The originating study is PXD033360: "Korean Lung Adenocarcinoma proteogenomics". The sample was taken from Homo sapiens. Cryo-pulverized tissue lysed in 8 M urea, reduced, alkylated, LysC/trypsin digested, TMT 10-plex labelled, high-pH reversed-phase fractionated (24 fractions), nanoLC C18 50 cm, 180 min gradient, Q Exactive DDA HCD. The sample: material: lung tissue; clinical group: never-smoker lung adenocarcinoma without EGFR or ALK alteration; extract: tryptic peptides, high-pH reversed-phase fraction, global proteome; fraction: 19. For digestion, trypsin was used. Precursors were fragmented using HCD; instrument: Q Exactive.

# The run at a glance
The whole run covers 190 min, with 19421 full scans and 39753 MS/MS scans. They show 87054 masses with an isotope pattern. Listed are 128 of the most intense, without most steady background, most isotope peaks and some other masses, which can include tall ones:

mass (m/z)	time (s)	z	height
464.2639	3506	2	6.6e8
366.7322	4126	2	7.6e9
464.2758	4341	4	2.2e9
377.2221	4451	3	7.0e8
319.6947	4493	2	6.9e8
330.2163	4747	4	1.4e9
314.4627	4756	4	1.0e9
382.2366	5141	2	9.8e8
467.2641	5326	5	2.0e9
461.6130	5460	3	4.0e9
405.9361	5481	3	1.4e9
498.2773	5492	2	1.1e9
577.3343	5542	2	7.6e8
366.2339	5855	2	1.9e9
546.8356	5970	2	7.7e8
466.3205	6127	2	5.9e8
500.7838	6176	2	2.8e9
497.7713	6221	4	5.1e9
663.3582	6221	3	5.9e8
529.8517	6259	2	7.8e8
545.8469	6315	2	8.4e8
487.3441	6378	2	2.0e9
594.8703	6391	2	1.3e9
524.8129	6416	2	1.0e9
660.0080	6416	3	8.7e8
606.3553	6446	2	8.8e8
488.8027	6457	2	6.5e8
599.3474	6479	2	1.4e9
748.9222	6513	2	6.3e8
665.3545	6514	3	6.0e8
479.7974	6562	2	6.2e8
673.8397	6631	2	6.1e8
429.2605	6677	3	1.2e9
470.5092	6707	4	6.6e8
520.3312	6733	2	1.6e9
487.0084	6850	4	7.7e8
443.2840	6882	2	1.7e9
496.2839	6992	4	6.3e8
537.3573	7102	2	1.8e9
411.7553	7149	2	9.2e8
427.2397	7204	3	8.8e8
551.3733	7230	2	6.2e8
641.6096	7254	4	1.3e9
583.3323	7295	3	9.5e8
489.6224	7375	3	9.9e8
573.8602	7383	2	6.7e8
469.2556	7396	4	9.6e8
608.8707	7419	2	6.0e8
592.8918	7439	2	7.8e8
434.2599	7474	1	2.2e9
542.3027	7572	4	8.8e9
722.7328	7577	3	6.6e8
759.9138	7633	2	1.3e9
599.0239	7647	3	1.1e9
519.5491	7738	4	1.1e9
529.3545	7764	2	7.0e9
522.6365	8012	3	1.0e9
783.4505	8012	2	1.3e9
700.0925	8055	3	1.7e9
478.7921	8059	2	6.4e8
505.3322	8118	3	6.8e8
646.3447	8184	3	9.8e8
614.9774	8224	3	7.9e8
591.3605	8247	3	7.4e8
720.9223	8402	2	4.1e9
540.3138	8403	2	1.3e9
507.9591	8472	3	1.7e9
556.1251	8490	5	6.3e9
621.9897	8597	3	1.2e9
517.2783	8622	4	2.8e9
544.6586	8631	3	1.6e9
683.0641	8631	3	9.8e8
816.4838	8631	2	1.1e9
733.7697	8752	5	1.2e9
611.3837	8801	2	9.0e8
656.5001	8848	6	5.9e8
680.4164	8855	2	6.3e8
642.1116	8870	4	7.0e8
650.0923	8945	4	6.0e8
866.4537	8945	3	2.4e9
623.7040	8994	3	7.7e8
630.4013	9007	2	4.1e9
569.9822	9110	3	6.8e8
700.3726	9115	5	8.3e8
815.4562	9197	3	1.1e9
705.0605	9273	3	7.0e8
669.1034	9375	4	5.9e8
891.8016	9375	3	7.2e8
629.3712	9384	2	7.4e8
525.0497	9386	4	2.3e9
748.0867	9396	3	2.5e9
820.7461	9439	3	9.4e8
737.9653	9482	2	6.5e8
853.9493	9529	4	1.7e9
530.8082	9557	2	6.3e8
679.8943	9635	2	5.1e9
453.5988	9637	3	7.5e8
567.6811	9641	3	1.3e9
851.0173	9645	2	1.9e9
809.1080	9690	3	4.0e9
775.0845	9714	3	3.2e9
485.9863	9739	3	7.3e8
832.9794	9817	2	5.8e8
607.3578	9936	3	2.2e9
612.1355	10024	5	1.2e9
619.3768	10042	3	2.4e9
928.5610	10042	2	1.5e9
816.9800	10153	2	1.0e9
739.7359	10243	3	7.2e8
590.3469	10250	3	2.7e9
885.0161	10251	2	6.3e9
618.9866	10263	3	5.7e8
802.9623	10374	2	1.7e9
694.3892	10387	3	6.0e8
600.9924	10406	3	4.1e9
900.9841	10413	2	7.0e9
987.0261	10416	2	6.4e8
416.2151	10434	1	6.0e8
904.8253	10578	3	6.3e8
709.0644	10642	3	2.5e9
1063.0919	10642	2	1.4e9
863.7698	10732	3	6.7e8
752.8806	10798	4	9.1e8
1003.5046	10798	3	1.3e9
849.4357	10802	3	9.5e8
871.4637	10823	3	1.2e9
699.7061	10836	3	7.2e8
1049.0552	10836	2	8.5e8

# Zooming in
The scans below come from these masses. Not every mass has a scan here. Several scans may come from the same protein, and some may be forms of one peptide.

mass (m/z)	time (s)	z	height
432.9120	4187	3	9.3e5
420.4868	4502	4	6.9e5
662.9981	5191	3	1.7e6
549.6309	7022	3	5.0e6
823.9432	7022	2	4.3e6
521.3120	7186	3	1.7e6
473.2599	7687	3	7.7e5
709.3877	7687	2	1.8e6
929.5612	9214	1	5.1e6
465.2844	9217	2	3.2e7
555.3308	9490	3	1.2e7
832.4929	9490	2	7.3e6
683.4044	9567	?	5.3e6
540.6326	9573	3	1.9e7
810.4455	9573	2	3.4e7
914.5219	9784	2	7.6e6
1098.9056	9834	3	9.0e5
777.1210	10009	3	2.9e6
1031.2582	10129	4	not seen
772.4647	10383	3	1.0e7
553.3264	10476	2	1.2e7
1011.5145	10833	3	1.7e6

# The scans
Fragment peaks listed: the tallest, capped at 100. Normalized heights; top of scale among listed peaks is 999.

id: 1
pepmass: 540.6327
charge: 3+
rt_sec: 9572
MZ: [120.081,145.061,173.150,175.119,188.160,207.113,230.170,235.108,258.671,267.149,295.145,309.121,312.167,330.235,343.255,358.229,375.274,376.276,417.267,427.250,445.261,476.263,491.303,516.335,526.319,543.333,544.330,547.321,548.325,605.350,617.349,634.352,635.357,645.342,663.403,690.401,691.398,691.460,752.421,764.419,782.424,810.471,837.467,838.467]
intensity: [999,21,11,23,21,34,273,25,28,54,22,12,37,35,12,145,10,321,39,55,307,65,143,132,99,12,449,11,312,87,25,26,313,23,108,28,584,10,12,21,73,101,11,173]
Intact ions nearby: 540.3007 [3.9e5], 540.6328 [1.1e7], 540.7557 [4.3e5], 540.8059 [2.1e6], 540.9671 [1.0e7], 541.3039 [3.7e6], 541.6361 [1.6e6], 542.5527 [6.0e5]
Peak assignments: F immonium 120.081 | int(SG) 145.061 | int(FS-CO) 207.113 | whole tag 230.170 | int(FS) 235.108 | int(FF-CO) 267.149 | int(FF) 295.145 | a1 330.235 | b1 358.229 | y1 376.276 | a2 417.267 | b2-H2O 427.250 | b2 445.261 | y2 491.303 | a3 516.335 | b3-H2O 526.319 | b3 544.330 | y3 548.325 | y4-H2O 617.349 | y4 635.357 | a4 663.403 | b4 691.398 | y5-H2O 764.419 | y5 782.424 | a5 810.471 | b5 838.467
Putative peptide: (tmt)-QSVFFFSGDK(tmt)
Probability: 0.99
From: Vitronectin (VTN, P04004)

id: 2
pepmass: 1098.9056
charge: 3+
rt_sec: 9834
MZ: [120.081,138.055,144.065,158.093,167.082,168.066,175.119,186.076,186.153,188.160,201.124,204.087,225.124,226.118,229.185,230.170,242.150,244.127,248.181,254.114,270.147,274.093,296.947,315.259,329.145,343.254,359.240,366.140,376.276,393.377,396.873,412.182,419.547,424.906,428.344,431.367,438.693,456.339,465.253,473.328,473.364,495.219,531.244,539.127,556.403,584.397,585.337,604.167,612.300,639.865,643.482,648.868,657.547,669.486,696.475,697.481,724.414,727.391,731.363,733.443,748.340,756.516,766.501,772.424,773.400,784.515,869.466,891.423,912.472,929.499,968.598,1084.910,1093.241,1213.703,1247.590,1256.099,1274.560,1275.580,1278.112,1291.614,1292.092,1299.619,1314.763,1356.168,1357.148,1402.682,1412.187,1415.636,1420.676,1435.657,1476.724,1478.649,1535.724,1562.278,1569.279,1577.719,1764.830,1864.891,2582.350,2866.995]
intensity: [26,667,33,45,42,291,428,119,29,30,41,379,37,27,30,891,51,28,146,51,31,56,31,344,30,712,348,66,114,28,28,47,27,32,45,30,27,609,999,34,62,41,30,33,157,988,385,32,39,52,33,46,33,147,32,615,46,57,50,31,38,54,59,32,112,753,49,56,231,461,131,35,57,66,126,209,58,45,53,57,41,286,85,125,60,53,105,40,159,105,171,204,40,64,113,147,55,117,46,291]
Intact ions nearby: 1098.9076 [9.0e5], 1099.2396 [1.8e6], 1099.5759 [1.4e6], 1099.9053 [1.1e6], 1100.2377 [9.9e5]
Peak assignments: F immonium 120.081 | y1-NH3 158.093 | y1 175.119 | int(IS) 201.124 | whole tag 230.170 | int(LQ) 242.150 | a1 315.259 | int(PSSG) 329.145 | b1 343.254 | y3 359.240 | a2 428.344 | b2 456.339 | y8++ 465.253 | int(PSSGTT) 531.244 | a3 556.403 | b3 584.397 | y5 585.337 | a4 669.486 | b4 697.481 | y6-NH3 724.414 | y13++ 748.340 | a5 756.516 | b5-H2O 766.501 | b5 784.515 | y8-NH3 912.472 | y8 929.499 | b7 968.598 | prec-NH3+++ 1093.241 | b10 1213.703 | y24-NH3++ 1247.590 | y24++ 1256.099 | y11-NH3 1274.560 | y25++ 1299.619 | y26++ 1356.168 | y28++ 1476.724 | y13-NH3 1478.649 | y14-NH3 1577.719
Putative peptide: (tmt)-LLQISPSSGTTVTSVVGFSC(cam)DGMRPEAIR
Probability: 0.90
From: Mitogen-activated protein kinase kinase kinase kinase 4 (MAP4K4, O95819)

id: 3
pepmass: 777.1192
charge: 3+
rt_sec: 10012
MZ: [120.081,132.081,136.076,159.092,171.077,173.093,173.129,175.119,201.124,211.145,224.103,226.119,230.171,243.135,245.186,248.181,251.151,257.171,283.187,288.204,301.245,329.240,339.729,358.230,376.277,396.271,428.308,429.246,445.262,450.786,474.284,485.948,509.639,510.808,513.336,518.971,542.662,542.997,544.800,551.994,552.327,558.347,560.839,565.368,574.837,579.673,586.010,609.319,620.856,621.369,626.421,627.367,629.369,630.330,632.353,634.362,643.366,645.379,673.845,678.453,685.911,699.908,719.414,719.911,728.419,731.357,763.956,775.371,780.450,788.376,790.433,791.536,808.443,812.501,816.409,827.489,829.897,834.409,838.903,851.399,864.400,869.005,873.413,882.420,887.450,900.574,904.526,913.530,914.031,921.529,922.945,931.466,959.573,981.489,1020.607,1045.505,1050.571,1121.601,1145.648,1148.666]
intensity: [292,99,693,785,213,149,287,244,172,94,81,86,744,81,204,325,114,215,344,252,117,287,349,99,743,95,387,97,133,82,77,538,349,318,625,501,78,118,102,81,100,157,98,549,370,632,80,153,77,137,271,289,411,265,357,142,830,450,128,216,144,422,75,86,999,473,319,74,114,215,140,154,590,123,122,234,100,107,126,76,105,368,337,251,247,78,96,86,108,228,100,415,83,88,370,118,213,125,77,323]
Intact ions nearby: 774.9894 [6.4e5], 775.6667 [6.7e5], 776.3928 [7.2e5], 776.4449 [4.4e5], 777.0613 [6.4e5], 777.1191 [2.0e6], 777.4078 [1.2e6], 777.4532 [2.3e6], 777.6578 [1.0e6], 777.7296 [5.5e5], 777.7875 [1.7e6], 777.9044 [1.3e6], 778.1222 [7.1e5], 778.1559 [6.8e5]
Peak assignments: whole tag 230.171 | y2 245.186 | b3++ 283.187 | a1 301.245 | b1 329.240 | b4++ 339.729 | b5++ 396.271 | b2 428.308 | b7++ 510.808 | b3 565.368 | b8++ 574.837 | b9-H2O++ 634.362 | b9++ 643.366 | b4 678.453 | b10++ 699.908 | b11-H2O++ 719.414 | b11-NH3++ 719.911 | b11++ 728.419 | b5 791.536 | b13++ 827.489 | b14-H2O++ 869.005 | b15-H2O++ 904.526 | b15++ 913.530 | b15++ isotope 914.031 | b7 1020.607 | b8 1148.666
Putative peptide: (tmt)-VVHLLNDQHLGVVTAATSLI
Probability: 0.99
From: AP-2 complex subunit alpha-2 (AP2A2, O94973)

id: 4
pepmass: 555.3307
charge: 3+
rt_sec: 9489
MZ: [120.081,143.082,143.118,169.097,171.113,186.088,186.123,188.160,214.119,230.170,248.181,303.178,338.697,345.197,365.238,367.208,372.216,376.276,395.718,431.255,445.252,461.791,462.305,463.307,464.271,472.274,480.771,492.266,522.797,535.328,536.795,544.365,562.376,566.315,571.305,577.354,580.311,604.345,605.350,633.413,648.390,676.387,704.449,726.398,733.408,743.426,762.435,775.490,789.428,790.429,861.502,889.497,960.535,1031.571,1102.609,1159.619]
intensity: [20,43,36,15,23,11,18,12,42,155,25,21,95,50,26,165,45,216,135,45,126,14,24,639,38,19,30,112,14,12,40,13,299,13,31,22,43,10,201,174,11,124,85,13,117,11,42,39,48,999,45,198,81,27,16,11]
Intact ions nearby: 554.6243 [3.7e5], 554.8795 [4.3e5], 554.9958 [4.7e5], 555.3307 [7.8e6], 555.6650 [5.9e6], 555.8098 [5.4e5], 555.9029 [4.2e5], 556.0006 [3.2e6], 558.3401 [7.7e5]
Peak assignments: F immonium 120.081 | int(AA) 143.082 | int(VA-CO) 143.118 | int(VA) 171.113 | int(AGG) 186.088 | int(GGV) 214.119 | whole tag 230.170 | b1 345.197 | y1 376.276 | y2 463.307 | a2 464.271 | b2 492.266 | y3-H2O 544.365 | y3 562.376 | a3 577.354 | b3 605.350 | y4 633.413 | a4 648.390 | b4 676.387 | y5 704.449 | b5 733.408 | a6 762.435 | y6 775.490 | b6 790.429 | a7 861.502 | b7 889.497 | b8 960.535 | b9 1031.571 | b10 1102.609
Putative peptide: (tmt)-DFLAGGVAAAVSK(tmt)
Probability: 0.99
From: ADP/ATP translocase 1 (SLC25A4, P12235)

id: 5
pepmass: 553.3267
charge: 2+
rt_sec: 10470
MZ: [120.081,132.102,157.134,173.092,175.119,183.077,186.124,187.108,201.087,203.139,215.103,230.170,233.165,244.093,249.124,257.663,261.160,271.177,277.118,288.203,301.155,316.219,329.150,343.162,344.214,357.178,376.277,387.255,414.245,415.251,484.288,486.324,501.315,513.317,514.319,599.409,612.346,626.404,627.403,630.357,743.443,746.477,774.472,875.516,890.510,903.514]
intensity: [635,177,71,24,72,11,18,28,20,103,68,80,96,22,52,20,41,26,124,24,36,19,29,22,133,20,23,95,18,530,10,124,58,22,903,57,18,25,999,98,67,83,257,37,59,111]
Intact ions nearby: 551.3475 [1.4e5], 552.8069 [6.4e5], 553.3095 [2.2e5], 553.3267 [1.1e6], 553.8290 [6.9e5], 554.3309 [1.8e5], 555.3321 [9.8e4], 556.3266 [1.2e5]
Peak assignments: F immonium 120.081 | y1 132.102 | int(EA-CO) 173.092 | int(EA-H2O) 183.077 | int(EA) 201.087 | y2 203.139 | whole tag 230.170 | int(LF-CO) 233.165 | int(FE-CO) 249.124 | int(LF) 261.160 | int(FE) 277.118 | a1 316.219 | b1 344.214 | a2 387.255 | b2 415.251 | a3 486.324 | b3 514.319 | a4 599.409 | b4 627.403 | a5 746.477 | b5 774.472 | a6 875.516 | b6 903.514
Putative peptide: (tmt)-NAVLFEAI
Probability: 0.99
From: AP-2 complex subunit alpha-2 (AP2A2, O94973)

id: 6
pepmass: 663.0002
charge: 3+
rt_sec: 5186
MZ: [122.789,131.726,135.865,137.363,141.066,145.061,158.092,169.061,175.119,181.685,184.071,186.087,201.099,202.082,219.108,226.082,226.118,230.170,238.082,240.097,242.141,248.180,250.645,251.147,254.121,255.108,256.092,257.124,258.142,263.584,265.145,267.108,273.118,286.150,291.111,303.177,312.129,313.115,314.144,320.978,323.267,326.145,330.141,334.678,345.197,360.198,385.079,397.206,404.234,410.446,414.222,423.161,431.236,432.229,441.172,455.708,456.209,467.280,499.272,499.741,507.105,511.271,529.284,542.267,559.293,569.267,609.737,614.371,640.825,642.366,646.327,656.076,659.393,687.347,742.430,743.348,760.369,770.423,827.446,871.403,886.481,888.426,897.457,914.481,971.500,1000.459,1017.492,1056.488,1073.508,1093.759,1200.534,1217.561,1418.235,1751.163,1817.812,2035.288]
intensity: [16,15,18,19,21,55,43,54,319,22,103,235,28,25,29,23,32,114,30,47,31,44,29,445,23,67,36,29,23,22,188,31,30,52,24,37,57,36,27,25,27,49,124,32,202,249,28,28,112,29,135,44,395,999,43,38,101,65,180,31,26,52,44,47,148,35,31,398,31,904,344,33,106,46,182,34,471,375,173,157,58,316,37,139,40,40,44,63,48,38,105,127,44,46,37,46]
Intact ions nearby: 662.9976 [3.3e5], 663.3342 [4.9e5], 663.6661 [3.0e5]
Peak assignments: int(GS) 145.061 | y1-NH3 158.092 | y1 175.119 | int(NS-H2O) 184.071 | int(QG) 186.087 | int(NS) 202.082 | whole tag 230.170 | int(QGS-H2O) 255.108 | int(QQ) 257.124 | int(QGS) 273.118 | y2-NH3 286.150 | y2 303.177 | int(QNS-H2O) 312.129 | int(GQQ) 314.144 | int(QNS) 330.141 | b1 345.197 | y3 360.198 | a2 404.234 | b2-H2O 414.222 | y4 431.236 | b2 432.229 | y9-H2O++ 499.741 | b3-H2O 511.271 | b3 529.284 | y5-NH3 542.267 | y5 559.293 | a4 614.371 | b4 642.366 | y6 646.327 | a5 742.430 | y7-NH3 743.348 | y7 760.369 | b5 770.423 | b6 827.446 | y8-NH3 871.403 | a7 886.481 | y8 888.426 | b7-NH3 897.457 | b7 914.481 | b8 971.500 | y10-NH3 1056.488 | y10 1073.508 | y12-NH3 1200.534 | y12 1217.561
Putative peptide: (tmt)-DSPLQGSGQQNSQAGQR
Probability: 0.99
From: Mitogen-activated protein kinase kinase kinase kinase 4 (MAP4K4, O95819)

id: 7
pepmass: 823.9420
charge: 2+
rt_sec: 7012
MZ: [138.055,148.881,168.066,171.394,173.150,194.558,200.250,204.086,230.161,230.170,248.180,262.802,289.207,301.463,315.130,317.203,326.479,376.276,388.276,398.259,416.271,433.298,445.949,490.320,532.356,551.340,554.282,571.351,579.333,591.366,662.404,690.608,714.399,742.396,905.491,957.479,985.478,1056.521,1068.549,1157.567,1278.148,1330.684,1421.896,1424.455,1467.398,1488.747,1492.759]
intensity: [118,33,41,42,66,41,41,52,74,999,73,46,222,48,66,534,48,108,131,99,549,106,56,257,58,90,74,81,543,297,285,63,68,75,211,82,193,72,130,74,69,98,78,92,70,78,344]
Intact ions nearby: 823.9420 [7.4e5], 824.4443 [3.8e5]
Peak assignments: whole tag 230.170 | a1 289.207 | int(NEA) 315.130 | b1 317.203 | y1 376.276 | a2 388.276 | b2-H2O 398.259 | b2 416.271 | y2 433.298 | y3 490.320 | a3 551.340 | b3 579.333 | y4 591.366 | y5 662.404 | a4 714.399 | b4 742.396 | y7 905.491 | b6 985.478 | b7 1056.521 | y8 1068.549 | b8 1157.567 | y10 1330.684
Putative peptide: (tmt)-SVYYNEATGGK(tmt)
Probability: 0.99
From: Tubulin beta chain (TUBB, P07437)

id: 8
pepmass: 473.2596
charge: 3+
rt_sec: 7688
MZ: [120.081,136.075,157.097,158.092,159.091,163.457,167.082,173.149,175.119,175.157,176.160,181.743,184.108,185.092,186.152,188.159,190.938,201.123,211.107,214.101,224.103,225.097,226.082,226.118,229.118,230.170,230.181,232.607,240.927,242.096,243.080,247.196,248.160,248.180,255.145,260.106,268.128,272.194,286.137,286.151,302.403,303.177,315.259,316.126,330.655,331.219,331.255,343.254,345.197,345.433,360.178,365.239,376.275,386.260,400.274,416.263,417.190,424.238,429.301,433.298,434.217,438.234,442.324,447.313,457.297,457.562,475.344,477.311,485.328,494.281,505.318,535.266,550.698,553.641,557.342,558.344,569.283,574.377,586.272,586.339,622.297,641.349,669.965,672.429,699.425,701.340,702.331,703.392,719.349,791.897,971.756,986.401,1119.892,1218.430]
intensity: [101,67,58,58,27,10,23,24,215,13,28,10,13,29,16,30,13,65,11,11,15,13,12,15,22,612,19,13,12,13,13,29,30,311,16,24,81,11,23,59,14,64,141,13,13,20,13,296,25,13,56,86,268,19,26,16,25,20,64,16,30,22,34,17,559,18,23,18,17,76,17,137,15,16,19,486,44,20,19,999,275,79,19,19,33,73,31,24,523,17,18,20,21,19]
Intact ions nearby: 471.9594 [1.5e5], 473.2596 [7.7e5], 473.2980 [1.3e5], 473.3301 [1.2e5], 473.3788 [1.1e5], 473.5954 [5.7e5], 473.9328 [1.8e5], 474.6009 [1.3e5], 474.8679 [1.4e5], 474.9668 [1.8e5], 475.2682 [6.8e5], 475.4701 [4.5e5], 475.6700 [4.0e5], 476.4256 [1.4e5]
Peak assignments: int(PS-CO) 157.097 | y1-NH3 158.092 | int(PS-H2O) 167.082 | y1 175.119 | int(PS) 185.092 | whole tag 230.170 | int(MQ) 260.106 | int(PST-H2O) 268.128 | int(PST) 286.137 | y2-NH3 286.151 | y2 303.177 | a1 315.259 | b1 343.254 | y6++ 360.178 | y3-NH3 417.190 | a2 429.301 | y3 434.217 | b2 457.297 | y4 535.266 | a3 558.344 | b3 586.339 | y5 622.297 | b4 699.425 | y6-H2O 701.340 | y6 719.349
Putative peptide: (tmt)-INELPSTMQR
Probability: 0.99
From: Protein numb homolog (NUMB, P49757)

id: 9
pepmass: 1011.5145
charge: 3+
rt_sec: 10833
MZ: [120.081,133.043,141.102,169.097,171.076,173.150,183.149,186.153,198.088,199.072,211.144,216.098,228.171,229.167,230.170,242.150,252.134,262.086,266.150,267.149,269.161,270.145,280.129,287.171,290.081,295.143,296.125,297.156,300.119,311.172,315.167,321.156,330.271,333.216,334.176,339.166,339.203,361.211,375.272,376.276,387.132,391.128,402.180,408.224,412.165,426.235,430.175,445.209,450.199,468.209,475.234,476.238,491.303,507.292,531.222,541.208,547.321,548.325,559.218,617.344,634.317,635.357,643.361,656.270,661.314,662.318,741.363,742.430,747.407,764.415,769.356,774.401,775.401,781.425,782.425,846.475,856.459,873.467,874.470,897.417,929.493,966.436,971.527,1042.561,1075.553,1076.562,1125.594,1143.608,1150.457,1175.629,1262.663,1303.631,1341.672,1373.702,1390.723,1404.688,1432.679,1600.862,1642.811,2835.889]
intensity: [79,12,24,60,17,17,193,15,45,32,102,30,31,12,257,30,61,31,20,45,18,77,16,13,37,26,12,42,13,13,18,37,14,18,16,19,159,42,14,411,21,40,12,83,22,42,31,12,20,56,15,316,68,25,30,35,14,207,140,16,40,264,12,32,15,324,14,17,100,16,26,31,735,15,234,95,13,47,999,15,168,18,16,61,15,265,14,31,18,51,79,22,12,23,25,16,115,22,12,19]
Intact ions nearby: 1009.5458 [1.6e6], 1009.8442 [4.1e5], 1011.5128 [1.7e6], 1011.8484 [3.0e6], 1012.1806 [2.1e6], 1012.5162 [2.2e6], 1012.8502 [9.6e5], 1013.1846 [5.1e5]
Relative to scan 1, the neutral mass is about 1412.65 Da heavier. Recurring here: that scan's y1, y2, y3, y4 and y5.
Peak assignments: F immonium 120.081 | C(cam) immonium 133.043 | int(PA-CO) 141.102 | int(PA) 169.097 | int(PI-CO) 183.149 | int(QS-H2O) 198.088 | int(PI) 211.144 | int(QS) 216.098 | whole tag 230.170 | int(IQ) 242.150 | int(PAT-H2O) 252.134 | int(TC(cam)) 262.086 | y3-NH3++ 266.150 | int(FF-CO) 267.149 | int(PAT) 270.145 | int(C(cam)E) 290.081 | int(FF) 295.143 | int(QSV-H2O) 297.156 | int(QSV) 315.167 | a1 333.216 | int(SVF) 334.176 | int(PIQ) 339.203 | b1 361.211 | y1 376.276 | int(C(cam)EP) 387.132 | int(TC(cam)E) 391.128 | int(PIQS) 426.235 | int(PATC(cam)) 430.175 | b2 476.238 | y2 491.303 | y3 548.325 | int(PATC(cam)E) 559.218 | y4-H2O 617.344 | a3 634.317 | y4 635.357 | int(PATC(cam)EP) 656.270 | b3 662.318 | a4 747.407 | y5-H2O 764.415 | b4 775.401 | y5 782.425 | a5 846.475 | b5-H2O 856.459 | b5 874.470 | y6 929.493 | b6 971.527 | b7 1042.561 | y7 1076.562 | b8-H2O 1125.594 | b8 1143.608 | y8 1175.629 | y9 1262.663 | b9 1303.631 | y10-NH3 1373.702 | y10 1390.723 | a10 1404.688 | b10 1432.679 | y12 1600.862 | b12 1642.811
Putative peptide: (tmt)-MDWLVPATC(cam)EPIQSVFFFSGDK(tmt)
Probability: 0.99
From: Vitronectin (VTN, P04004)

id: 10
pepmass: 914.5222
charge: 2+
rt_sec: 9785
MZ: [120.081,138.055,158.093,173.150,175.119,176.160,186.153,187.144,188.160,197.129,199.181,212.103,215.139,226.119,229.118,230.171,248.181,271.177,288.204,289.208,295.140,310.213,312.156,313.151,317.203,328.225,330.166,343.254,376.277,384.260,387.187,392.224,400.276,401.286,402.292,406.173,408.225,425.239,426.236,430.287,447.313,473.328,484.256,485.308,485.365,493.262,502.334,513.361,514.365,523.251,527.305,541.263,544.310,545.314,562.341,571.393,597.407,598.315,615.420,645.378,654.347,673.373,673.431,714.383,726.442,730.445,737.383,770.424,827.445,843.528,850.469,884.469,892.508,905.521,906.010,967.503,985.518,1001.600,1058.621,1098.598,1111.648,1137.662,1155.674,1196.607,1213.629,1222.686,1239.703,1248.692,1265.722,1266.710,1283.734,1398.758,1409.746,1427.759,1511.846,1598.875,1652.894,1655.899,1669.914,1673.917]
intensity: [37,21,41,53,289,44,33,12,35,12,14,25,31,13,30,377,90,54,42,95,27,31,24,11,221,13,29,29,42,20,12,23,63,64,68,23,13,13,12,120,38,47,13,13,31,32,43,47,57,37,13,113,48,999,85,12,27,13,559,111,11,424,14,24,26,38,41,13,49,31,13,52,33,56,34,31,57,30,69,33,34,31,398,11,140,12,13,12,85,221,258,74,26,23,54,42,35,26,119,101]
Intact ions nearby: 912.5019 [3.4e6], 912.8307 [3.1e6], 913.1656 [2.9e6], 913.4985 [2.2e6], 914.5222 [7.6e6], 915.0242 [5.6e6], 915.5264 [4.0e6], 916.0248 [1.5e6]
Peak assignments: y1-NH3 158.093 | y1 175.119 | int(TL-CO) 187.144 | int(TL-H2O) 197.129 | int(PGG) 212.103 | int(TL) 215.139 | int(QP) 226.119 | int(LD) 229.118 | whole tag 230.171 | y2-NH3 271.177 | y2 288.204 | a1 289.208 | int(LTL-H2O) 310.213 | int(TLD-H2O) 312.156 | int(PGGT) 313.151 | b1 317.203 | int(LTL) 328.225 | int(TLD) 330.166 | y3-NH3 384.260 | int(GTLD) 387.187 | y3 401.286 | a2 402.292 | int(PGGTL) 426.236 | b2 430.287 | y4-NH3 485.308 | y4 502.334 | b3-H2O 527.305 | int(PGGTLD) 541.263 | b3 545.314 | y5-H2O 597.407 | y5 615.420 | a4 645.378 | b4 673.373 | y6 730.445 | b5 770.424 | b6 827.445 | y7 843.528 | b7 884.469 | prec-H2O++ 905.521 | prec-NH3++ 906.010 | b8-H2O 967.503 | b8 985.518 | y9 1001.600 | y10 1058.621 | b9 1098.598 | y11-H2O 1137.662 | y11 1155.674 | b10-NH3 1196.607 | b10 1213.629 | y12-H2O 1265.722 | y12-NH3 1266.710 | y12 1283.734 | y13 1398.758 | b12-H2O 1409.746 | b12 1427.759 | y14 1511.846
Putative peptide: (tmt)-SLDQPGGTLDLTLIR
Probability: 0.99
From: Transcription intermediary factor 1-beta (TRIM28, Q13263)

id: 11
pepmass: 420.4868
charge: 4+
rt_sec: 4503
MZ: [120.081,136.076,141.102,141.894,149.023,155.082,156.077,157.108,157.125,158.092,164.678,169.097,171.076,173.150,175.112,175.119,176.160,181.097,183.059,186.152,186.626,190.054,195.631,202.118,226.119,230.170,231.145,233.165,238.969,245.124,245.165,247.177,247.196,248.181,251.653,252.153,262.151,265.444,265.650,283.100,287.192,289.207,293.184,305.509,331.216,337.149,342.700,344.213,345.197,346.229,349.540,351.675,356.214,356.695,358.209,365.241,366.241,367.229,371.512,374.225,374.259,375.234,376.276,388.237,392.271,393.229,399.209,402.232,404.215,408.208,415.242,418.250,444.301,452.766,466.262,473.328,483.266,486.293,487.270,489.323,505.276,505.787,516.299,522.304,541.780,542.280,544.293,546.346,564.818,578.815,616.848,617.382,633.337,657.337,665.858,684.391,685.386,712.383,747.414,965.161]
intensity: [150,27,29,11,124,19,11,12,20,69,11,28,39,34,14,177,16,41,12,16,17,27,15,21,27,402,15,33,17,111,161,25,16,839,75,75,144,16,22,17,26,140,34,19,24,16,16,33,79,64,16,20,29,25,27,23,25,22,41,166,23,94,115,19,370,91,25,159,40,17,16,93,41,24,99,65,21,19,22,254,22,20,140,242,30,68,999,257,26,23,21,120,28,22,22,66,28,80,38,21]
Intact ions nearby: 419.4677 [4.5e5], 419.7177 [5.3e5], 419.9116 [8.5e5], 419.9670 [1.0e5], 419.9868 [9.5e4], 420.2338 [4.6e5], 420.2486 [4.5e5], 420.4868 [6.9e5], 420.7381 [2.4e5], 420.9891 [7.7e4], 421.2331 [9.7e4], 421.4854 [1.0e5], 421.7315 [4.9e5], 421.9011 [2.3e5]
Peak assignments: F immonium 120.081 | y1-H2O 157.108 | y1-NH3 158.092 | y1 175.119 | whole tag 230.170 | y2-NH3 245.124 | y2 262.151 | b1 331.216 | y3-NH3 358.209 | y3 375.234 | b6-H2O++ 393.229 | b6++ 402.232 | b2 418.250 | b7++ 466.262 | int(TRQP) 483.266 | y4-NH3 505.276 | b8-H2O++ 505.787 | y4 522.304 | b9++ 578.815 | y5-NH3 633.337 | y6 747.414
Putative peptide: (tmt)-TSAGTRQPQFISR selected as M+1
Probability: 0.99
From: Vitronectin (VTN, P04004)

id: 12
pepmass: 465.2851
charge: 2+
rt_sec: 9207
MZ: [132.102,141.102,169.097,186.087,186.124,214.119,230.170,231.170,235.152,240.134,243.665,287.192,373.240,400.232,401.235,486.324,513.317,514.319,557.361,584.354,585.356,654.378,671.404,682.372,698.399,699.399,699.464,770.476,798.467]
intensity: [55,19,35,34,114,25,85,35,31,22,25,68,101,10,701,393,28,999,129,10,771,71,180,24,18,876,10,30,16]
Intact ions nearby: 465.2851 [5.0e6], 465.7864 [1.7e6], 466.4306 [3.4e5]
Peak assignments: y1 132.102 | int(AN) 186.087 | int(NV-CO) 186.124 | int(NV) 214.119 | whole tag 230.170 | y2 231.170 | b1 287.192 | a2 373.240 | b2 401.235 | a3 486.324 | b3 514.319 | a4 557.361 | b4 585.356 | a5 671.404 | b5-NH3 682.372 | b5 699.399 | a6 770.476 | b6 798.467
Putative peptide: (tmt)-GNLANVI
Probability: 0.99
From: ADP/ATP translocase 1 (SLC25A4, P12235) (or a close relative)

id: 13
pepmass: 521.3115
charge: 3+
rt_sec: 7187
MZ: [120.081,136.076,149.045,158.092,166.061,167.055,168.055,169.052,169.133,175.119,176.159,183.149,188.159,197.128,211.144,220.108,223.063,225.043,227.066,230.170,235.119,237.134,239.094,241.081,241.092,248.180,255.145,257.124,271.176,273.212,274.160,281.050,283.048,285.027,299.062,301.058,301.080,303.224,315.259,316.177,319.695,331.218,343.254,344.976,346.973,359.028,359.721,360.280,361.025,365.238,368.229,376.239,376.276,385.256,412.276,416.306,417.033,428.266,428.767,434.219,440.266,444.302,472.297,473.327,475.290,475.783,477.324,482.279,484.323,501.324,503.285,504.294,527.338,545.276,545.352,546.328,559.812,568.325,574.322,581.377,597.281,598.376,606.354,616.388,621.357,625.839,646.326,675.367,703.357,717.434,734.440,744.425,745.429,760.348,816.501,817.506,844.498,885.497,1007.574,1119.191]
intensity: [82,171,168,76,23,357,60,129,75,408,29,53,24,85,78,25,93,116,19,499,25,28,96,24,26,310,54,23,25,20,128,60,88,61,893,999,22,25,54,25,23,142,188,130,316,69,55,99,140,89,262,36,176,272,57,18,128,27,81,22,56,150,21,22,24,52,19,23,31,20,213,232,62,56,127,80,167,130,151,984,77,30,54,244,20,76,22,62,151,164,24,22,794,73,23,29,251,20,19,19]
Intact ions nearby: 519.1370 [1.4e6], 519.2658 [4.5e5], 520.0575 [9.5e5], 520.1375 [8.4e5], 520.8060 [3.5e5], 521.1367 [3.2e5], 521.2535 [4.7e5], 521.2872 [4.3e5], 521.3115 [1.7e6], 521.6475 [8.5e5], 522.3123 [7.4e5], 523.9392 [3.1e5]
Peak assignments: y1-NH3 158.092 | y1 175.119 | whole tag 230.170 | y2-NH3 271.176 | a1 303.224 | b1 331.218 | y6++ 359.721 | y3-NH3 368.229 | y3 385.256 | a2 416.306 | b2 444.302 | b7-H2O++ 482.279 | y4 484.323 | b3-H2O 527.338 | b3 545.352 | y5 581.377 | b4-H2O 598.376 | b4 616.388 | a5 717.434 | b5 745.429 | a6 816.501 | y7 817.506 | b6 844.498
Putative peptide: (tmt)-TITAEVHPVPLR
Probability: 0.99
From: Harmonin (USH1C, Q9Y6N9)

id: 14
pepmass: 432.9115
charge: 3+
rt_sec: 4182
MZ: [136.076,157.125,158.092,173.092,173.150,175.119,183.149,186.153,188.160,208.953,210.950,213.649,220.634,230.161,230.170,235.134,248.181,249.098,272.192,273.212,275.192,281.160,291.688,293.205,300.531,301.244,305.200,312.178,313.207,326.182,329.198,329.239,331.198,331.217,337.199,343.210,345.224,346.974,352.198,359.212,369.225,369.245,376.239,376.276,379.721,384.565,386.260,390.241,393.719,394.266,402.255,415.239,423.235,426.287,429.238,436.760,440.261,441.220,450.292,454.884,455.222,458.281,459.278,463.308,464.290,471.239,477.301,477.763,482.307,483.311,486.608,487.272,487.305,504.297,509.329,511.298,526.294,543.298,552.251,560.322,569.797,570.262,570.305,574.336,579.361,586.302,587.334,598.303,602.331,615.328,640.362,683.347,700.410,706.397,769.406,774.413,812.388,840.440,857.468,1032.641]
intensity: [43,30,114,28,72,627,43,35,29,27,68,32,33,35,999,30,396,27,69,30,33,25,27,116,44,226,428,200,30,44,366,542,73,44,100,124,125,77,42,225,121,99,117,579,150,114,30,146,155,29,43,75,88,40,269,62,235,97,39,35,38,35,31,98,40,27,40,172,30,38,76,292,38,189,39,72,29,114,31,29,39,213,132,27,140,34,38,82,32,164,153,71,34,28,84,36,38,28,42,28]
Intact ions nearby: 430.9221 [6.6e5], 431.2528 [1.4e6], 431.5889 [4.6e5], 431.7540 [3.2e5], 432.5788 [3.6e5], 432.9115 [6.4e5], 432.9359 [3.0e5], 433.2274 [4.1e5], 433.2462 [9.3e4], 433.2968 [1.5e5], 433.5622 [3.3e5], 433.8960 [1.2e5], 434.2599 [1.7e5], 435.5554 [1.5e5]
Peak assignments: y1-NH3 158.092 | y1 175.119 | y4++ 220.634 | whole tag 230.170 | a1 301.244 | y3-NH3 326.182 | b4++ 329.198 | b1 329.239 | y3 343.210 | b5++ 393.719 | y4-NH3 423.235 | b6++ 429.238 | y4 440.261 | b7++ 477.763 | y5 511.298 | b8++ 526.294 | b4-NH3 640.362 | b5-NH3 769.406 | y8 812.388 | b6-NH3 840.440 | b6 857.468
Putative peptide: (tmt)-VRGDEAPPAR
Probability: 0.99
From: SH3 domain and tetratricopeptide repeat-containing protein 1 (SH3TC1, Q8TE82)

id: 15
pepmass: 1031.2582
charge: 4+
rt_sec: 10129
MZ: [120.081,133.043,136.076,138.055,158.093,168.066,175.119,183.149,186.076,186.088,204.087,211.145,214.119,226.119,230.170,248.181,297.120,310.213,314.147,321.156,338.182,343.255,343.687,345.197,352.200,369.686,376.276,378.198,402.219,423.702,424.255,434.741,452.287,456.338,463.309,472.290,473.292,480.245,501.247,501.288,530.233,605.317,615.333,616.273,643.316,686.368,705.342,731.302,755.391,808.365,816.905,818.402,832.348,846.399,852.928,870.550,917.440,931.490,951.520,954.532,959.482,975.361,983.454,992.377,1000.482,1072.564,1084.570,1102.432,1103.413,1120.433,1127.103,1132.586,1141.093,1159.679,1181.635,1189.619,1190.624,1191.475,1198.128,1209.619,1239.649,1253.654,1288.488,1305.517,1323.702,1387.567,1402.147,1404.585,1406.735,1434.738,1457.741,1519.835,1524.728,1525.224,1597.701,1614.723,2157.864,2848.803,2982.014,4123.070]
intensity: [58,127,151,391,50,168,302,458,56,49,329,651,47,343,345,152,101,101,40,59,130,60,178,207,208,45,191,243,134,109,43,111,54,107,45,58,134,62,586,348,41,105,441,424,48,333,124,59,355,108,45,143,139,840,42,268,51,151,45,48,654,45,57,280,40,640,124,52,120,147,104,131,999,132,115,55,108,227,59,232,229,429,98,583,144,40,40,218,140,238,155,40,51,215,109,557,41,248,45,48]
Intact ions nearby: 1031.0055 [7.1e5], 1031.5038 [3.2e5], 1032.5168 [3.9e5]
Peak assignments: C(cam) immonium 133.043 | Y immonium 136.076 | y1-NH3 158.093 | y1 175.119 | int(LP-CO) 183.149 | int(NA) 186.088 | int(LP) 211.145 | int(VN) 214.119 | int(PQ) 226.119 | whole tag 230.170 | int(PLV) 310.213 | int(NAQ) 314.147 | y2-NH3 321.156 | y2 338.182 | b1 345.197 | b2 402.219 | int(PLVN) 424.255 | int(PLLQ) 452.287 | a3 473.292 | y3 501.247 | b3 501.288 | b4 615.333 | y4 616.273 | b5 686.368 | y5 731.302 | a6 818.402 | y6 832.348 | b6 846.399 | a7 931.490 | b15++ 954.532 | b7 959.482 | y7-NH3 975.361 | y7 992.377 | b8 1072.564 | y8-H2O 1102.432 | y8-NH3 1103.413 | y8 1120.433 | b19-NH3++ 1132.586 | b19++ 1141.093 | b20++ 1189.619 | y9 1191.475 | b21++ 1253.654 | y10-NH3 1288.488 | y10 1305.517 | y11-NH3 1387.567 | y11 1404.585 | y26++ 1524.728 | y26++ isotope 1525.224 | y13-NH3 1597.701 | y13 1614.723
Putative peptide: (tmt)-DGVNAC(cam)ILPLLQIDRDSGNPQPLVNAQC(cam)TDDYYR selected as M+2
Probability: 0.99
From: Transient receptor potential cation channel subfamily V member 2 (TRPV2, Q9Y5S1)

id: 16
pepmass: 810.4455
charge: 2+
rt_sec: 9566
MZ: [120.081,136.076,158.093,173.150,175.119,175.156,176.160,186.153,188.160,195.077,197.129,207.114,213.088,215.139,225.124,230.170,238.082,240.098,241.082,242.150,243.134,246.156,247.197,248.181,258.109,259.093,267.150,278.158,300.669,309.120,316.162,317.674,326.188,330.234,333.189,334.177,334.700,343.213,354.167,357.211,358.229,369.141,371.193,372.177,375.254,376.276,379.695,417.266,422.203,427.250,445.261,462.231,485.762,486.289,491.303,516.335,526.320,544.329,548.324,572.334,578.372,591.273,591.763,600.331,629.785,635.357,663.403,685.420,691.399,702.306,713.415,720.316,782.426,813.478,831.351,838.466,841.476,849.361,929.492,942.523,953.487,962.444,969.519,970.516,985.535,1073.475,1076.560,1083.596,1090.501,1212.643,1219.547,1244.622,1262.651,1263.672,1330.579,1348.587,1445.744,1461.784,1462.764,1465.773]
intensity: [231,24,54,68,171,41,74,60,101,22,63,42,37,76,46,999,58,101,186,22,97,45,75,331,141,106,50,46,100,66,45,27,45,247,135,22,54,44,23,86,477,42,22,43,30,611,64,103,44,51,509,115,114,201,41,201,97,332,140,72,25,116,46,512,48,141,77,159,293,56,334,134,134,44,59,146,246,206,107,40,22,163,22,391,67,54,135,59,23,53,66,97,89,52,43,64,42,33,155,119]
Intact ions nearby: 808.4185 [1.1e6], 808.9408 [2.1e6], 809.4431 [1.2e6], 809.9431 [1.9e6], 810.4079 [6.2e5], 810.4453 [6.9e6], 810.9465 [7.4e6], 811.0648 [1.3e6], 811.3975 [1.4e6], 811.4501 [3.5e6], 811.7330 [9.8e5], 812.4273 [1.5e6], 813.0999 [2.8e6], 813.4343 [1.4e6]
The same neutral mass as scan 1, at another charge and at about the same time. The peaks in common include scan 1's b3, b4, b5, y1, y2, y3, y4 and y5.
Peak assignments: F immonium 120.081 | whole tag 230.170 | a1 330.234 | int(SVF) 334.177 | b1 358.229 | y1 376.276 | a2 417.266 | b2-H2O 427.250 | b2 445.261 | y2 491.303 | a3 516.335 | b3-H2O 526.320 | b3 544.329 | y3 548.324 | y4 635.357 | a4 663.403 | b4 691.399 | y5 782.426 | b5 838.466 | y6 929.492 | b6 985.535 | y7 1076.560 | b9 1244.622 | y9 1262.651
Putative peptide: (tmt)-QSVFFFSGDK(tmt)
Probability: 0.99
From: Vitronectin (VTN, P04004)

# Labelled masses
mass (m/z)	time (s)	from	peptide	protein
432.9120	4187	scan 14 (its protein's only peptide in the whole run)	(tmt)-VRGDEAPPAR	SH3TC1 (rests on one peptide)
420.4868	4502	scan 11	(tmt)-TSAGTRQPQFISR selected as M+1	VTN
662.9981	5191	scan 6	(tmt)-DSPLQGSGQQNSQAGQR	MAP4K4
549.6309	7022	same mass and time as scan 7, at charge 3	(tmt)-SVYYNEATGGK(tmt)	TUBB
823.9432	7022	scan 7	(tmt)-SVYYNEATGGK(tmt)	TUBB
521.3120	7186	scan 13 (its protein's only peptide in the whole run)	(tmt)-TITAEVHPVPLR	USH1C (rests on one peptide)
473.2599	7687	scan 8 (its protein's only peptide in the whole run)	(tmt)-INELPSTMQR	NUMB (rests on one peptide)
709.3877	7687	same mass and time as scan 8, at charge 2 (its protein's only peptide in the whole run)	(tmt)-INELPSTMQR	NUMB (rests on one peptide)
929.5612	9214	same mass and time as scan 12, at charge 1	(tmt)-GNLANVI	SLC25A4 (or a close relative)
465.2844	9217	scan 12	(tmt)-GNLANVI	SLC25A4 (or a close relative)
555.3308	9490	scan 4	(tmt)-DFLAGGVAAAVSK(tmt)	SLC25A4
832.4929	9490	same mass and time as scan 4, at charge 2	(tmt)-DFLAGGVAAAVSK(tmt)	SLC25A4
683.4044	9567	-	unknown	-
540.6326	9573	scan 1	(tmt)-QSVFFFSGDK(tmt)	VTN
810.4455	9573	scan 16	(tmt)-QSVFFFSGDK(tmt)	VTN
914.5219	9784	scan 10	(tmt)-SLDQPGGTLDLTLIR	TRIM28
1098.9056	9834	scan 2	(tmt)-LLQISPSSGTTVTSVVGFSC(cam)DGMRPEAIR	MAP4K4
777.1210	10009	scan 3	(tmt)-VVHLLNDQHLGVVTAATSLI	AP2A2
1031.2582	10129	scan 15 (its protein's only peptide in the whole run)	(tmt)-DGVNAC(cam)ILPLLQIDRDSGNPQPLVNAQC(cam)TDDYYR selected as M+2	TRPV2 (rests on one peptide)
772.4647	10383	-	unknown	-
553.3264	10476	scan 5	(tmt)-NAVLFEAI	AP2A2
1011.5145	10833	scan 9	(tmt)-MDWLVPATC(cam)EPIQSVFFFSGDK(tmt)	VTN

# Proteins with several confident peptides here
- Scans 1, 9, 11 and 16: 3 peptides of Vitronectin (VTN, P04004). These scans cover residues 325-337 and 422-443 of its 478 residues.
- Scans 2 and 6: 2 peptides of Mitogen-activated protein kinase kinase kinase kinase 4 (MAP4K4, O95819). These scans cover residues 638-654 and 864-892 of its 1239 residues.
- Scans 3 and 5: 2 peptides of AP-2 complex subunit alpha-2 (AP2A2, O94973). These scans cover residues 192-211 and 306-313 of its 939 residues.
- Scans 4 and 12: 2 peptides of ADP/ATP translocase 1 (SLC25A4, P12235). These scans cover residues 11-23 and 73-79 of its 298 residues. 1 of the peptides could also come from a close relative.